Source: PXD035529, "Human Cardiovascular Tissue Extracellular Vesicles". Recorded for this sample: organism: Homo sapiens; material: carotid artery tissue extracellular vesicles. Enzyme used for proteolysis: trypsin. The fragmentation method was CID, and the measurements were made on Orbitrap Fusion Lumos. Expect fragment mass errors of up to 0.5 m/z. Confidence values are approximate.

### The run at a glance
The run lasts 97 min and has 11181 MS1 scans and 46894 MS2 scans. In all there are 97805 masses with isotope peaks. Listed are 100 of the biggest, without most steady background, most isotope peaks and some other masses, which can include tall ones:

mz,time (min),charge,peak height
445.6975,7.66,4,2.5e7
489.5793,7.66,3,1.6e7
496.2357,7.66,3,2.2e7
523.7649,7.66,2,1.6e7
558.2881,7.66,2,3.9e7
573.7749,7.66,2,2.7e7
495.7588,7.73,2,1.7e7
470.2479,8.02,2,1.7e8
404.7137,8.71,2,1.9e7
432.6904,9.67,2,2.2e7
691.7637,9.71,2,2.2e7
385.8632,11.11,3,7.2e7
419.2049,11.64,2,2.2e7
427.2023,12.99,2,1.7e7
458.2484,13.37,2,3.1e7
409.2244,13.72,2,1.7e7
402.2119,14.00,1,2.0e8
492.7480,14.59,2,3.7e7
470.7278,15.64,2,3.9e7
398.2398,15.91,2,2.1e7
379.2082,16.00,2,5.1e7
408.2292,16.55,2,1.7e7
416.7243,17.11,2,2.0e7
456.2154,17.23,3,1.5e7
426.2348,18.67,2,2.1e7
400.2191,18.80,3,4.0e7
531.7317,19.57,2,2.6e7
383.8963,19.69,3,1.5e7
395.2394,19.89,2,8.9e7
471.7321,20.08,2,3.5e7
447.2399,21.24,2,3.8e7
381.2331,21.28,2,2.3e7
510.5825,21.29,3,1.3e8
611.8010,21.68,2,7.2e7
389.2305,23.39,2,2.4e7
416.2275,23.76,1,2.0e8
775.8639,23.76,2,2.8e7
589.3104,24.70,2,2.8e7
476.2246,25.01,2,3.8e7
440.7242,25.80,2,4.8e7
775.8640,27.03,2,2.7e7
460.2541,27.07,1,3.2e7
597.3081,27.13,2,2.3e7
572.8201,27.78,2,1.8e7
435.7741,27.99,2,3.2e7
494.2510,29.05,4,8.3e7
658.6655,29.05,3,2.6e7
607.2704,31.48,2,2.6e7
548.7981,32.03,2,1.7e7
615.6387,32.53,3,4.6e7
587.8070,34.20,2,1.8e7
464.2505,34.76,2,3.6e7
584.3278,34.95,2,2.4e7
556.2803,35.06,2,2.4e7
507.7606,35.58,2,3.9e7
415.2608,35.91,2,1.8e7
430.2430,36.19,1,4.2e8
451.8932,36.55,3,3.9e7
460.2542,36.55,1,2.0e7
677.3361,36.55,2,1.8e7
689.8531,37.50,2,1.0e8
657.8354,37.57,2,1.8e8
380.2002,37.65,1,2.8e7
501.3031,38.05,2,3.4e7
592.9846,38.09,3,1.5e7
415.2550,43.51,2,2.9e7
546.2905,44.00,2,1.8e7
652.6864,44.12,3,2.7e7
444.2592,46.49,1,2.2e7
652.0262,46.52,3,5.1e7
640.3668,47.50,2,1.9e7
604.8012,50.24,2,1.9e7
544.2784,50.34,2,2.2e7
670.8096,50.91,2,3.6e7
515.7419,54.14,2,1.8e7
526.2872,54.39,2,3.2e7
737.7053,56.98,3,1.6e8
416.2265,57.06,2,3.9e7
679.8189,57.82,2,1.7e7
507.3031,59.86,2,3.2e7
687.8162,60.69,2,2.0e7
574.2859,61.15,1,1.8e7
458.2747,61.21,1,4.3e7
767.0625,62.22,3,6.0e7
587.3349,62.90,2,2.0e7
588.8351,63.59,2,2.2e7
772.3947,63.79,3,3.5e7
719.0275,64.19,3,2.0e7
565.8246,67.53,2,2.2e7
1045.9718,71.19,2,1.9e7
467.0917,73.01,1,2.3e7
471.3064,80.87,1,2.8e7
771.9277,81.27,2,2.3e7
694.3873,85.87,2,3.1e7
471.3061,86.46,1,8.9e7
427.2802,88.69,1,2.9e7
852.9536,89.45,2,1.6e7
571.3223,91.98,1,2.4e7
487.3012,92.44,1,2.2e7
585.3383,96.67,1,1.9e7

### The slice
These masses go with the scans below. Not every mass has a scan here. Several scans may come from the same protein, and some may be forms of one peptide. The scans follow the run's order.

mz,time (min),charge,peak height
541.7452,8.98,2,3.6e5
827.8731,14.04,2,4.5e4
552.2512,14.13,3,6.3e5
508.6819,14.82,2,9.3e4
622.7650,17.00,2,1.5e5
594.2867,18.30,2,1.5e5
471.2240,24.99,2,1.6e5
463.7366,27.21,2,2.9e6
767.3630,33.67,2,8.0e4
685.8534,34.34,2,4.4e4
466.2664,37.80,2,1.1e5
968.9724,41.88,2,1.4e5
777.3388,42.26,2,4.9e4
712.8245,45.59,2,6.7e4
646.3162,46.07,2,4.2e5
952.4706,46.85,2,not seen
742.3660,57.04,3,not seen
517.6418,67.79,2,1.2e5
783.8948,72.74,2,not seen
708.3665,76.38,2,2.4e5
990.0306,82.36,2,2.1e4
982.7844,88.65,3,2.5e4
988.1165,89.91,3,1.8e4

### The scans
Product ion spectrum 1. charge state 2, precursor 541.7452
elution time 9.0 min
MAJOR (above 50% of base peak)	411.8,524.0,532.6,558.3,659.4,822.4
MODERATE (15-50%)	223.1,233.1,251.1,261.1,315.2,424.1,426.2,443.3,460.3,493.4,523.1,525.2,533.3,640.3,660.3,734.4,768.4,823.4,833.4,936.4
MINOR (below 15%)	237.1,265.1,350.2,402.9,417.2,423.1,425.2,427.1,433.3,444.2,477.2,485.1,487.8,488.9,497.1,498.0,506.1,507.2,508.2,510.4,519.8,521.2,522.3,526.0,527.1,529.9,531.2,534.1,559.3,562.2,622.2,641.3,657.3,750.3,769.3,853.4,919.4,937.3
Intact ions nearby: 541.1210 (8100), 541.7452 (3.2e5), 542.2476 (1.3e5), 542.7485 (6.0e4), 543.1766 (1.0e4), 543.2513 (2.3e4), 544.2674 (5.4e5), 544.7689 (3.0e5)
Annotated peaks: 315.2 [y3], 443.3 [y4], 558.3 [y5], 659.4 [y6], 822.4 [y7], 411.8 [y7²⁺], 460.3 [y8²⁺], 261.1 [b2], 424.1 [b3], 640.3 [b5], 768.4 [b6], 936.4 [b8], 402.9 [y7-H2O²⁺], 507.2 [b4-H2O], 622.2 [b5-H2O], 750.3 [b6-H2O], 233.1 [a2], 532.6 [parent-H2O²⁺], 425.2 [b3+i], 444.2 [y4+i], 559.3 [y5+i], 641.3 [b5+i], 660.3 [y6+i], 769.3 [b6+i], 823.4 [y7+i], 937.3 [b8+i]
Top candidate: M[+31.9898]PYTDQPAK
Estimated confidence: probable

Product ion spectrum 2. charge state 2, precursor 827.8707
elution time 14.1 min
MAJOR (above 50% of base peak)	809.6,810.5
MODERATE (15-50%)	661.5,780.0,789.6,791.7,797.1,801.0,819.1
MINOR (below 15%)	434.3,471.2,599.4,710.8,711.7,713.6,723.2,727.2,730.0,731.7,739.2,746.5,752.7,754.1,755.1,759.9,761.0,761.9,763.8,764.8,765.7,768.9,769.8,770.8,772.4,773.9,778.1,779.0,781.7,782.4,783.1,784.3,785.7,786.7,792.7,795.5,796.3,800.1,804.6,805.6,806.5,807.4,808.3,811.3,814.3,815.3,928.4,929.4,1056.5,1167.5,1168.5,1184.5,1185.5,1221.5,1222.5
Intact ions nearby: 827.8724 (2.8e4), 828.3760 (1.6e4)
Annotated peaks: 434.3 [y4], 928.4 [y8], 1056.5 [y9], 1184.5 [y10], 661.5 [y11²⁺], 471.2 [b4], 599.4 [b5], 814.3 [b7], 1221.5 [b10], 1167.5 [y10-NH3], 796.3 [b7-H2O], 819.1 [parent-H2O²⁺], 929.4 [y8+i], 1185.5 [y10+i], 1222.5 [b10+i]
Top candidate: FSVHQQSEM[+31.9898]DTSVK
Estimated confidence: probable

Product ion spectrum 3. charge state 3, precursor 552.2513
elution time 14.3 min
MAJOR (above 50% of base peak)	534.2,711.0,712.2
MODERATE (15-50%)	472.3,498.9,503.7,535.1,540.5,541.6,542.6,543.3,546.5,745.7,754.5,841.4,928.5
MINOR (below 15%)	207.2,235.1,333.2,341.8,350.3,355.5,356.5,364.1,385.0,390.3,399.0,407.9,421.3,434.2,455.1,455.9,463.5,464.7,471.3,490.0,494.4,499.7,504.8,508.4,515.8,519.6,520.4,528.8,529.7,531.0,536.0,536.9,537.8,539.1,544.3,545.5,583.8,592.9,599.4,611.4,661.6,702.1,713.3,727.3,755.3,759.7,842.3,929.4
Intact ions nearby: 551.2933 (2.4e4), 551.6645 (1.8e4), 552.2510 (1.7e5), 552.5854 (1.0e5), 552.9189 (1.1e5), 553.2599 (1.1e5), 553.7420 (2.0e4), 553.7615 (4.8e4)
Same neutral mass as scan 2, at another charge and at about the same time. The peaks in common include that scan's b4, b5, y4 and y8.
Annotated peaks: 333.2 [y3], 434.2 [y4], 841.4 [y7], 421.3 [y7²⁺], 928.5 [y8], 464.7 [y8²⁺], 528.8 [y9²⁺], 592.9 [y10²⁺], 711.0 [y12²⁺], 754.5 [y13²⁺], 235.1 [b2], 471.3 [b4], 599.4 [b5], 727.3 [b6], 407.9 [b7²⁺], 472.3 [b8²⁺], 611.4 [b10²⁺], 519.6 [y9-H2O²⁺], 583.8 [y10-H2O²⁺], 207.2 [a2], 661.6 [y11²⁺ or b11²⁺], 546.5 [parent-H2O³⁺], 842.3 [y7+i], 929.4 [y8+i]
Top candidate: FSVHQQSEM[+31.9898]DTSVK
Estimated confidence: probable

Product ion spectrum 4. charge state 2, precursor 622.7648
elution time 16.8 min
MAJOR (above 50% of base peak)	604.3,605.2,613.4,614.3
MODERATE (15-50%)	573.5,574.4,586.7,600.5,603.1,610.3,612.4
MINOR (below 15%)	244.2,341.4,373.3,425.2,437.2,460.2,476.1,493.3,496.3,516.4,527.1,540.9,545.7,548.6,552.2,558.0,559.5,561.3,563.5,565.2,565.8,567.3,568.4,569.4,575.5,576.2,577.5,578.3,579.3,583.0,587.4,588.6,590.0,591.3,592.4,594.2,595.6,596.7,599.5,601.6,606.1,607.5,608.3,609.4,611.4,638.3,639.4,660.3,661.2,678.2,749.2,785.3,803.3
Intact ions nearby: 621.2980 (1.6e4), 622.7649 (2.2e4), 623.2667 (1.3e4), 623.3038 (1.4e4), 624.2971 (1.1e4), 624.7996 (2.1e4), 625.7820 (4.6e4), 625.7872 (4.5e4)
Annotated peaks: 425.2 [y3], 496.3 [y4], 567.3 [y5], 638.3 [y6], 785.3 [y7], 460.2 [b4], 678.2 [b6], 749.2 [b7], 244.2 [y2-H2O], 660.3 [b6-H2O], 803.3 [b8-NH3], 613.4 [parent-H2O²⁺], 639.4 [y6+i]
Top candidate: NSEEFAAAM[+31.9898]SR
Estimated confidence: probable

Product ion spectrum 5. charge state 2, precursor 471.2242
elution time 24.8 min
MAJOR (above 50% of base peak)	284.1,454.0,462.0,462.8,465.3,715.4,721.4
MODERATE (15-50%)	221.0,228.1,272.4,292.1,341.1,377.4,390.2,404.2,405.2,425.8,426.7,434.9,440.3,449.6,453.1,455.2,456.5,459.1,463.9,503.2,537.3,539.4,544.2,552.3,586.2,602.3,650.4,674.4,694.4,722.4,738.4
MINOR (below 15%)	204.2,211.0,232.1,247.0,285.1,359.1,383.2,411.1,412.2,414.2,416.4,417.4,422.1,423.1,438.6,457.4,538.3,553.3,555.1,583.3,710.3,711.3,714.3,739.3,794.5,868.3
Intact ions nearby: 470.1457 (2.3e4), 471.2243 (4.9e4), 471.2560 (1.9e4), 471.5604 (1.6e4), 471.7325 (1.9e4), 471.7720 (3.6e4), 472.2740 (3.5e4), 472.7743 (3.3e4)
Annotated peaks: 204.2 [y2], 390.2 [y4], 537.3 [y5], 650.4 [y6], 721.4 [y7], 221.0 [b2], 292.1 [b3], 552.3 [b5], 738.4 [b7], 462.0 [parent-H2O²⁺], 538.3 [y5+i], 722.4 [y7+i], 739.3 [b7+i]
Top candidate: GM[+31.9898]ALFGEGK
Estimated confidence: probable

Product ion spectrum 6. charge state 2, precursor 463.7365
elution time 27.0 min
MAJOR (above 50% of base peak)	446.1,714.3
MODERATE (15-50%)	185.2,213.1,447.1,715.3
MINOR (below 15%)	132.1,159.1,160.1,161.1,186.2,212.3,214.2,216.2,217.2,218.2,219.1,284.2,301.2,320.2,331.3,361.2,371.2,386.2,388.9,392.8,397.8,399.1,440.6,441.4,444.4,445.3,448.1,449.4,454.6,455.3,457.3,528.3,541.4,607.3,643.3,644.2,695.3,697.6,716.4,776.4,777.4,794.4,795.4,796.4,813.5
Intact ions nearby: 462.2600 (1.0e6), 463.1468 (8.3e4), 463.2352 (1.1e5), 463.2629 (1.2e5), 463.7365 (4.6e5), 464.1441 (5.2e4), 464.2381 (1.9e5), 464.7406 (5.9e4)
Annotated peaks: 218.2 [y2], 643.3 [y5], 714.3 [y6], 813.5 [y7], 213.1 [b2], 284.2 [b3], 399.1 [b4], 185.2 [a2], 454.6 [parent-H2O²⁺], 644.2 [y5+i], 715.3 [y6+i]
Top candidate: LVADFM[+31.9898]AK
Estimated confidence: probable

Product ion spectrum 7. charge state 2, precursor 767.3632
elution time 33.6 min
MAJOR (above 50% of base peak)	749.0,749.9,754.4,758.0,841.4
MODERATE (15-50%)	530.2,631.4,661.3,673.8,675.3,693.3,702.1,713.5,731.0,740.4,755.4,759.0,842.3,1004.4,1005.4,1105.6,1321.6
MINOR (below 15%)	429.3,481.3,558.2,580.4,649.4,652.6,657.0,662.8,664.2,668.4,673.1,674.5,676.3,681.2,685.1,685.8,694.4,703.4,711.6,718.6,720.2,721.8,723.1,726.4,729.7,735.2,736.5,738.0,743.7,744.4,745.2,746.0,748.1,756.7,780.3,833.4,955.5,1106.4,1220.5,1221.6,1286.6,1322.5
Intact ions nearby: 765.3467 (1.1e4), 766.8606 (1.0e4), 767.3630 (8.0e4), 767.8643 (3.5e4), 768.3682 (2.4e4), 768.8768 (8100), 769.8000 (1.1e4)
Annotated peaks: 558.2 [y4], 754.4 [y6], 841.4 [y7], 1004.4 [y8], 1220.5 [y10], 1321.6 [y11], 661.3 [y11²⁺], 429.3 [b4], 530.2 [b5], 693.3 [b6], 780.3 [b7], 1286.6 [b11], 675.3 [b6-H2O], 1105.6 [y9 or b10-H2O], 758.0 [parent-H2O²⁺], 694.4 [b6+i], 755.4 [y6+i], 842.3 [y7+i], 1005.4 [y8+i], 1221.6 [y10+i], 1322.5 [y11+i]
Top candidate: LVTDTYSPVM[+15.9949]M[+31.9898]TK
Estimated confidence: probable

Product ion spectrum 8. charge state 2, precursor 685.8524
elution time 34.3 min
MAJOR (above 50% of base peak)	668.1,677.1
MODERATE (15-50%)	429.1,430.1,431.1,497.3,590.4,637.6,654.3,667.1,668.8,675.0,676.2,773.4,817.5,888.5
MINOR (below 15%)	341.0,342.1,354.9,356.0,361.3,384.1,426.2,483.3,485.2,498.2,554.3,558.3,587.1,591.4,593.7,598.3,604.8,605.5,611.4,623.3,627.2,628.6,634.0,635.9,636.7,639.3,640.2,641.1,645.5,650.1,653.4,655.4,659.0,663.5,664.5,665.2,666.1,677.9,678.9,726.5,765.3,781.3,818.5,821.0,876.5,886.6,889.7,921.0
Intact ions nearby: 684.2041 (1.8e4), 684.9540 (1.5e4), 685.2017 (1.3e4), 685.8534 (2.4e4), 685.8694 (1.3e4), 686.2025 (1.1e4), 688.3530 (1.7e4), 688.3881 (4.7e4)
Annotated peaks: 361.3 [y3], 590.4 [y5], 817.5 [y7], 888.5 [y8], 384.1 [b3], 483.3 [b4], 554.3 [b5], 781.3 [b7], 356.0 [a3], 654.3 [a6], 677.1 [parent-H2O²⁺], 591.4 [y5+i], 889.7 [y8+i]
Top candidate: YGM[+31.9898]VAQVTQTLK
Estimated confidence: probable

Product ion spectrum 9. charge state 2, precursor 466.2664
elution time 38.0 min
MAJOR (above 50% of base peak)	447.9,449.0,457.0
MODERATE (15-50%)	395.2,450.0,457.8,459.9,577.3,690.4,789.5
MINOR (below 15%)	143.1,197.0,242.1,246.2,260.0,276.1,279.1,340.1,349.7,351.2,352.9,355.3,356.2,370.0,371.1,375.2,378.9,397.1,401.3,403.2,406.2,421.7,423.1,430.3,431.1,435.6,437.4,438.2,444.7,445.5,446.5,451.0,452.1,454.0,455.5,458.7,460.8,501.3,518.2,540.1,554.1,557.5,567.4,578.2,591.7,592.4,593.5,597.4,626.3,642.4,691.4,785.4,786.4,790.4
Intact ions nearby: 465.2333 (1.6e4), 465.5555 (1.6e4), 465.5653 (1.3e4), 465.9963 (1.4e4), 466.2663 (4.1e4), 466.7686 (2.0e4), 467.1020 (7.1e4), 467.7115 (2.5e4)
Annotated peaks: 246.2 [y2], 375.2 [y3], 577.3 [y4], 690.4 [y5], 789.5 [y6], 395.2 [y6²⁺], 143.1 [b2], 242.1 [b3], 355.3 [b4], 785.4 [b7], 457.0 [parent-H2O²⁺], 578.2 [y4+i], 691.4 [y5+i], 786.4 [b7+i], 790.4 [y6+i]
Top candidate: AAVLW[+15.9949]EVK
Estimated confidence: probable

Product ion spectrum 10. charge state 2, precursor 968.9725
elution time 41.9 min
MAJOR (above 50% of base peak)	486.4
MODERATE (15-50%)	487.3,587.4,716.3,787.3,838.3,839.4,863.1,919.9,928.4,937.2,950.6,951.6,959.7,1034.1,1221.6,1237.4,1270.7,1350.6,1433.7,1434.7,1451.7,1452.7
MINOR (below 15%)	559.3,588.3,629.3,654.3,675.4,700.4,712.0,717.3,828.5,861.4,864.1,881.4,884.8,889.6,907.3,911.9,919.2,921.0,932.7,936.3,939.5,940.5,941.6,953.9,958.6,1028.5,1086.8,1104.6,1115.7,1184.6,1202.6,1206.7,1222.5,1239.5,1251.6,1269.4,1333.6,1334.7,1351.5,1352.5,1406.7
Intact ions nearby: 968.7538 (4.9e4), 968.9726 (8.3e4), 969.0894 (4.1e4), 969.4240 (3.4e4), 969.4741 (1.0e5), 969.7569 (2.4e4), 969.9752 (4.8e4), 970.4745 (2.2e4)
Annotated peaks: 486.4 [y4], 587.4 [y5], 700.4 [y6], 828.5 [y7], 1221.6 [y10], 675.4 [y11²⁺], 1406.7 [y12], 863.1 [y15²⁺], 716.3 [b7], 1237.4 [b11], 1350.6 [b12], 1451.7 [b13], 939.5 [y8-H2O], 940.5 [y8-NH3], 1333.6 [b12-NH3], 1433.7 [b13-H2O], 1434.7 [b13-NH3], 487.3 [y4+i], 717.3 [b7+i], 1222.5 [y10+i], 1334.7 [b12-NH3+i], 1351.5 [b12+i], 1452.7 [b13+i]
Top candidate: VIGNM[+15.9949]GQTM[+31.9898]EQLTPELK
Estimated confidence: probable

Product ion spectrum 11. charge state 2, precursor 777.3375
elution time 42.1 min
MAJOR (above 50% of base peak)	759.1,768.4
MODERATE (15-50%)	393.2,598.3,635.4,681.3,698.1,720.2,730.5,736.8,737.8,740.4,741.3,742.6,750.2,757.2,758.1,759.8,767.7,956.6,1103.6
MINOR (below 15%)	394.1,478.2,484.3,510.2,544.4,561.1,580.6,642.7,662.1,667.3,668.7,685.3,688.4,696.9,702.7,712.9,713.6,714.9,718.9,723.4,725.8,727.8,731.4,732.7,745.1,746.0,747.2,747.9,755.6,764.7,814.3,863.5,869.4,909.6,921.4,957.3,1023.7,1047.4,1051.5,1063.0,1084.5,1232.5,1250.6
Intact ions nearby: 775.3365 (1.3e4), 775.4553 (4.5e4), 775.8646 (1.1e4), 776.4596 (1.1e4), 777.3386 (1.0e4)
Annotated peaks: 510.2 [y4], 740.4 [y6], 869.4 [y7], 956.6 [y8], 1103.6 [y9], 1232.5 [y10], 598.3 [b5], 685.3 [b6], 814.3 [b7], 723.4 [y6-NH3], 580.6 [b5-H2O], 667.3 [b6-H2O], 768.4 [parent-H2O²⁺]
Top candidate: SAYEFSETESM[+31.9898]LK
Estimated confidence: probable

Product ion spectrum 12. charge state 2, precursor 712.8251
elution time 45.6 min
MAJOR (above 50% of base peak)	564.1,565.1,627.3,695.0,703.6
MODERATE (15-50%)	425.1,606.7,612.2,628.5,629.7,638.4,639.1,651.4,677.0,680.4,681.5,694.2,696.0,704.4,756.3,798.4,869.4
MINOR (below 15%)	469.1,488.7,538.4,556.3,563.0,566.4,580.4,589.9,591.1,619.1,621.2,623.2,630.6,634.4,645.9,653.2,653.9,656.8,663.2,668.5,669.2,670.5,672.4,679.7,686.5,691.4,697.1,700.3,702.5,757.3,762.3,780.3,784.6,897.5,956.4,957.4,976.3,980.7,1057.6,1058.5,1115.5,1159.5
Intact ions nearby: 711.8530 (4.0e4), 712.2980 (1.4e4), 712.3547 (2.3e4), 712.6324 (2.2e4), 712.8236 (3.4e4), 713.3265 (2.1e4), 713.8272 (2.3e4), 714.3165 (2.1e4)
Annotated peaks: 627.3 [y5], 756.3 [y6], 869.4 [y7], 956.4 [y8], 1057.6 [y9], 469.1 [b4], 556.3 [b5], 669.2 [b6], 798.4 [b7], 1115.5 [b10], 780.3 [b7-H2O], 703.6 [parent-H2O²⁺], 628.5 [y5+i], 757.3 [y6+i], 957.4 [y8+i]
Top candidate: GM[+31.9898]FTSIEPGYYK
Estimated confidence: likely

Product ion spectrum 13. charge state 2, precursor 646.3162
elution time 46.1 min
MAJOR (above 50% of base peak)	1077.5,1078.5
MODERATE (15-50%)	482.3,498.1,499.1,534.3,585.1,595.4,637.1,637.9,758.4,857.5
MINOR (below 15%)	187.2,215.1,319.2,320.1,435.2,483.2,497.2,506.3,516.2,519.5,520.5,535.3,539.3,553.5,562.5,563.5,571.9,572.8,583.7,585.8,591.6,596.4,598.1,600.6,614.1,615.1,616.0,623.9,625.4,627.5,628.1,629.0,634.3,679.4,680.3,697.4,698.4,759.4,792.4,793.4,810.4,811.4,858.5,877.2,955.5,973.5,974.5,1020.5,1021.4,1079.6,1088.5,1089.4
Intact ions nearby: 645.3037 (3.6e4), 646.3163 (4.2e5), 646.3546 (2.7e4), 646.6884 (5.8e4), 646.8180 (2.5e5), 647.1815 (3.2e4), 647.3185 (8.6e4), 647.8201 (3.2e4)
Annotated peaks: 319.2 [y3], 482.3 [y4], 595.4 [y5], 758.4 [y6], 857.5 [y7], 1020.5 [y8], 1077.5 [y9], 539.3 [y9²⁺], 215.1 [b2], 435.2 [b4], 534.3 [b5], 697.4 [b6], 810.4 [b7], 973.5 [b8], 1088.5 [b9], 516.2 [b5-H2O], 679.4 [b6-H2O], 792.4 [b7-H2O], 955.5 [b8-H2O], 187.2 [a2], 637.1 [parent-H2O²⁺], 483.2 [y4+i], 535.3 [b5+i], 596.4 [y5+i], 680.3 [b6-H2O+i], 698.4 [b6+i], 759.4 [y6+i], 793.4 [b7-H2O+i], 811.4 [b7+i], 858.5 [y7+i], 974.5 [b8+i], 1021.4 [y8+i], 1078.5 [y9+i]
Top candidate: TLGM[+31.9898]VYIYDGK
Estimated confidence: probable

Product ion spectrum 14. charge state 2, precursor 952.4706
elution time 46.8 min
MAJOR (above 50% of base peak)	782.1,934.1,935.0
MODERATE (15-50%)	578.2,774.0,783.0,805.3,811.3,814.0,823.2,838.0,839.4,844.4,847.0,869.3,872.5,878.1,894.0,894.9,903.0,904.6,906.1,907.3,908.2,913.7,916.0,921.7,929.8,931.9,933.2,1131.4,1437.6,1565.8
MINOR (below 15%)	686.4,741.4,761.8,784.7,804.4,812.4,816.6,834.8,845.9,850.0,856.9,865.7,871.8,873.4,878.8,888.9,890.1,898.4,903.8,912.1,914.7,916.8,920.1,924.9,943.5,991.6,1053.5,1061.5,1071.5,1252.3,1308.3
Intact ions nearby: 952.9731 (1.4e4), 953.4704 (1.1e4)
Annotated peaks: 578.2 [y6], 741.4 [y7], 1071.5 [y11], 839.4 [y16²⁺], 991.6 [b9], 1053.5 [y11-H2O], 943.5 [parent-H2O²⁺]
Top candidate: LLLQM[+31.9898]DSSATAYGSTVSK
Estimated confidence: possible

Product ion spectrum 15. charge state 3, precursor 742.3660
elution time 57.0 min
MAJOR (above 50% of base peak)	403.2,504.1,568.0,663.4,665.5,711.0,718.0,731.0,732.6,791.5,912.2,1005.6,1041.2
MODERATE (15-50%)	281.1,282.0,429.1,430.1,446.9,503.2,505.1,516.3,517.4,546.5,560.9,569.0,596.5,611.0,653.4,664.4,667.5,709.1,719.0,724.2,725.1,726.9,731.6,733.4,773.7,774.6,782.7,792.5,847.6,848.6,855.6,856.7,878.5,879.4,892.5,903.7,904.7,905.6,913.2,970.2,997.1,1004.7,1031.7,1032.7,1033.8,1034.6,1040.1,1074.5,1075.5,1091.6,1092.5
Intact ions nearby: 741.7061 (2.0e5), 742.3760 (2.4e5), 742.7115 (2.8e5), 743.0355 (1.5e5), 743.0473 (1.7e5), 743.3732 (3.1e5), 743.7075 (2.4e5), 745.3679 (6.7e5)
Annotated peaks: 1005.6 [y8], 970.2 [y16²⁺], 1034.6 [y17²⁺], 560.9 [b10²⁺]
Top candidate: GVEVEKVSYEVTEEEIDNR selected as M+1
Estimated confidence: possible

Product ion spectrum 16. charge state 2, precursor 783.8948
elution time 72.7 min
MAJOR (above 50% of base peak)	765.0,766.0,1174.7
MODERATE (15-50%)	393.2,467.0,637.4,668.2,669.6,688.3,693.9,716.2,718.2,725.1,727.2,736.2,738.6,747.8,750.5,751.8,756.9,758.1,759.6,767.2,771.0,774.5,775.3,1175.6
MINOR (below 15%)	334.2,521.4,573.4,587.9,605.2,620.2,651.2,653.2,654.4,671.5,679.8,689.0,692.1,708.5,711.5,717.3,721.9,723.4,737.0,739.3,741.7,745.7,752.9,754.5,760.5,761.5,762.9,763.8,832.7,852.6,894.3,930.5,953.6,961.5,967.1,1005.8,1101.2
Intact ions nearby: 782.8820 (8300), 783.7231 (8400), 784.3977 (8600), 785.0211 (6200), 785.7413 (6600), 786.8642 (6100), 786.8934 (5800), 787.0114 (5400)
Annotated peaks: 637.4 [y7], 736.2 [y8], 1174.7 [y12], 669.6 [y13²⁺], 393.2 [b3], 605.2 [b5], 718.2 [b6], 930.5 [b8], 620.2 [y7-NH3], 1175.6 [y12+i]
Top candidate: NDYPDLIVGAFGTGK
Estimated confidence: confident

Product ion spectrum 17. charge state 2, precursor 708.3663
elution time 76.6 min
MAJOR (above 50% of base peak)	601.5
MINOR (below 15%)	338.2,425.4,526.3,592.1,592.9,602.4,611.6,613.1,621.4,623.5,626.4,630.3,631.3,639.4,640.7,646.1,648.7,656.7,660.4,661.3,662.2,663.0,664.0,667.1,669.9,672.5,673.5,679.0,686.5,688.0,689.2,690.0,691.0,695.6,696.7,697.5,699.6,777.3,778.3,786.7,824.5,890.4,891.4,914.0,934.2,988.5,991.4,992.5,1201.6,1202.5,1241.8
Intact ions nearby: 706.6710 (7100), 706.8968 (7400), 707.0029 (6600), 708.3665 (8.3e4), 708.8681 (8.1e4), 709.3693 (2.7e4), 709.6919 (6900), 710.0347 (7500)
Annotated peaks: 630.3 [y4], 777.3 [y5], 890.4 [y6], 991.4 [y7], 1201.6 [y9], 601.5 [y9²⁺], 425.4 [b4], 639.4 [b6], 621.4 [b6-H2O], 699.6 [parent-H2O²⁺], 631.3 [y4+i], 778.3 [y5+i], 891.4 [y6+i], 992.5 [y7+i], 1202.5 [y9+i]
Top candidate: LTPITIFM[+31.9898]EYR
Estimated confidence: probable

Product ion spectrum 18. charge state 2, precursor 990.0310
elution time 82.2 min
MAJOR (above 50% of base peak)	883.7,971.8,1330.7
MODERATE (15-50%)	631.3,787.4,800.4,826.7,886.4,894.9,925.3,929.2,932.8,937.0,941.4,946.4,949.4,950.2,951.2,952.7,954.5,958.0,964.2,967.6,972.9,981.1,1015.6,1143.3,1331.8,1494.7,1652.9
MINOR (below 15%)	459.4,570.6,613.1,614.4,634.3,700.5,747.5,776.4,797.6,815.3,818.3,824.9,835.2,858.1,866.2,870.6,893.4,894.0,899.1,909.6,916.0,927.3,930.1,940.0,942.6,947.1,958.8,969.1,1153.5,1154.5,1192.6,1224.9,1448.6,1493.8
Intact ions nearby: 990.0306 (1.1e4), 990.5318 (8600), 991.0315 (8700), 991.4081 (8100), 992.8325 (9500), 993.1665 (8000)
Annotated peaks: 459.4 [y4], 700.5 [y6], 787.4 [y7], 886.4 [y8], 1015.6 [y9], 1330.7 [y12], 1493.8 [y13], 747.5 [y13²⁺], 826.7 [y15²⁺], 1192.6 [b11], 631.3 [b6-H2O], 946.4 [b9-H2O], 981.1 [parent-H2O²⁺], 1331.8 [y12+i], 1494.7 [y13+i]
Top candidate: TILGTM[+31.9898]PAFEVSLQALQK
Estimated confidence: probable

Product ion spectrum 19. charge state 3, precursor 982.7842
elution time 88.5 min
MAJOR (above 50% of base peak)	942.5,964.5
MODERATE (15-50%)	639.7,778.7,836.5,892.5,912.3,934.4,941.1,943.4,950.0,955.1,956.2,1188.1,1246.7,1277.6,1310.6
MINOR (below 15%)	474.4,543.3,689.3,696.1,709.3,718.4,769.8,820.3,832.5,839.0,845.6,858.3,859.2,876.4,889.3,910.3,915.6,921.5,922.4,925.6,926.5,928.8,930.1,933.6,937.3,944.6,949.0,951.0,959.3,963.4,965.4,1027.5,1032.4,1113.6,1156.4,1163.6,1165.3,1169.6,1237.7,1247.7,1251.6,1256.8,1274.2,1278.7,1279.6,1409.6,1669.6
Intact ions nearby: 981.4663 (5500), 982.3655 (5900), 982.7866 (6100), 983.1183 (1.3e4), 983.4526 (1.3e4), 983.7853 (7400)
Annotated peaks: 474.4 [y4], 922.4 [y8], 1277.6 [y11], 639.7 [y11²⁺], 696.1 [y12²⁺], 892.5 [y15²⁺], 1113.6 [y19²⁺], 921.5 [b9], 1163.6 [b11], 1310.6 [b12], 1409.6 [b13], 1669.6 [b15], 718.4 [y6-H2O], 832.5 [b8-H2O], 1032.4 [b10-H2O], 1256.8 [b23-H2O²⁺], 1278.7 [y11+i]
Top candidate: NEGEGAYEAELFVM[+15.9949]IPEEADYVGIER
Estimated confidence: probable

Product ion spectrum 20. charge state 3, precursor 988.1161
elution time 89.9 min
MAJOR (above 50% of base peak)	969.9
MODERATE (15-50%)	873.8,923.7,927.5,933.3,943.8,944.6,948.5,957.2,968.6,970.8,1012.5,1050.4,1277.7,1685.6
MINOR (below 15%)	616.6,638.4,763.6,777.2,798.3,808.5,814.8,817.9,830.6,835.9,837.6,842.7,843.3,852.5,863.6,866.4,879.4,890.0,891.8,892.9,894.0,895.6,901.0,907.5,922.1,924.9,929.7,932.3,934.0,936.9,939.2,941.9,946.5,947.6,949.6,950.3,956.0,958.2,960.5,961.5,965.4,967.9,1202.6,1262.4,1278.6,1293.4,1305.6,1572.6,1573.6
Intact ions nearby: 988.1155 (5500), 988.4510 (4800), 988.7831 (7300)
Annotated peaks: 1277.7 [y11], 777.2 [y13²⁺], 957.2 [y16²⁺], 1050.4 [b10], 1572.6 [b14], 1685.6 [b15], 843.3 [b15²⁺], 817.9 [y14-H2O²⁺], 1293.4 [b12-NH3], 947.6 [b17-H2O²⁺], 1278.6 [y11+i]
Top candidate: NEGEGAYEAELFVM[+31.9898]IPEEADYVGIER
Estimated confidence: possible

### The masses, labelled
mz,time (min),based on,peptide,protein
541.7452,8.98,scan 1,M[+31.9898]PYTDQPAK,ITGA8
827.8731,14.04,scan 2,FSVHQQSEM[+31.9898]DTSVK,ITGAV
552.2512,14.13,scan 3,FSVHQQSEM[+31.9898]DTSVK,ITGAV
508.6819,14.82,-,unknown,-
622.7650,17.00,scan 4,NSEEFAAAM[+31.9898]SR,APOB
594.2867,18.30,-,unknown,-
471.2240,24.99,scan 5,GM[+31.9898]ALFGEGK,APOB
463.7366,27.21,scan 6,LVADFM[+31.9898]AK,ADH1B (or a close relative)
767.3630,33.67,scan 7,LVTDTYSPVM[+15.9949]M[+31.9898]TK,XPNPEP2
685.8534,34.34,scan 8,YGM[+31.9898]VAQVTQTLK,APOB
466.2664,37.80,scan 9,AAVLW[+15.9949]EVK,ADH1B
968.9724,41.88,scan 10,VIGNM[+15.9949]GQTM[+31.9898]EQLTPELK,APOB
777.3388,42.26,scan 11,SAYEFSETESM[+31.9898]LK,LTA4H
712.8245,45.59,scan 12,GM[+31.9898]FTSIEPGYYK (uncertain),"XPNPEP2, if the peptide is right"
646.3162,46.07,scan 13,TLGM[+31.9898]VYIYDGK,ITGAV
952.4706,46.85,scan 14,LLLQM[+31.9898]DSSATAYGSTVSK (only a guess),"APOB, if the peptide is right"
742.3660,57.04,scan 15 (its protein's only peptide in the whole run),GVEVEKVSYEVTEEEIDNR selected as M+1 (uncertain),"tig, if the peptide is right (rests on one peptide)"
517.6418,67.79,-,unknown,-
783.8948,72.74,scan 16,NDYPDLIVGAFGTGK,ITGA8
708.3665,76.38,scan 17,LTPITIFM[+31.9898]EYR,ITGAV
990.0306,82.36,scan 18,TILGTM[+31.9898]PAFEVSLQALQK,APOB
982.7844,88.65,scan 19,NEGEGAYEAELFVM[+15.9949]IPEEADYVGIER,ITGA8
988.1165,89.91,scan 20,NEGEGAYEAELFVM[+31.9898]IPEEADYVGIER (only a guess),"ITGA8, if the peptide is right"

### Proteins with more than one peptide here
- Scans 1, 16 and 19: 3 peptides of Integrin alpha-8 (ITGA8, P53708). These scans cover residues 463-477, 678-703 and 979-987 of its 1063 residues. Scan 20 may belong here too.
- Scans 2, 3, 13 and 17: 3 peptides of Integrin alpha-V (ITGAV, P06756). These scans cover residues 279-289, 582-592 and 729-742 of its 1048 residues.
- Scans 4, 5, 8, 10 and 18: 5 peptides of Apolipoprotein B-100 (APOB, P04114). These scans cover residues 118-128, 276-287, 491-507, 2592-2609 and 3006-3014 of its 4563 residues. Scan 14 may belong here too.
- Scans 6 and 9: 2 peptides of All-trans-retinol dehydrogenase [NAD(+)] ADH1B (ADH1B, P00325). These scans cover residues 12-19 and 332-339 of its 375 residues. 1 of the peptides could also come from a close relative.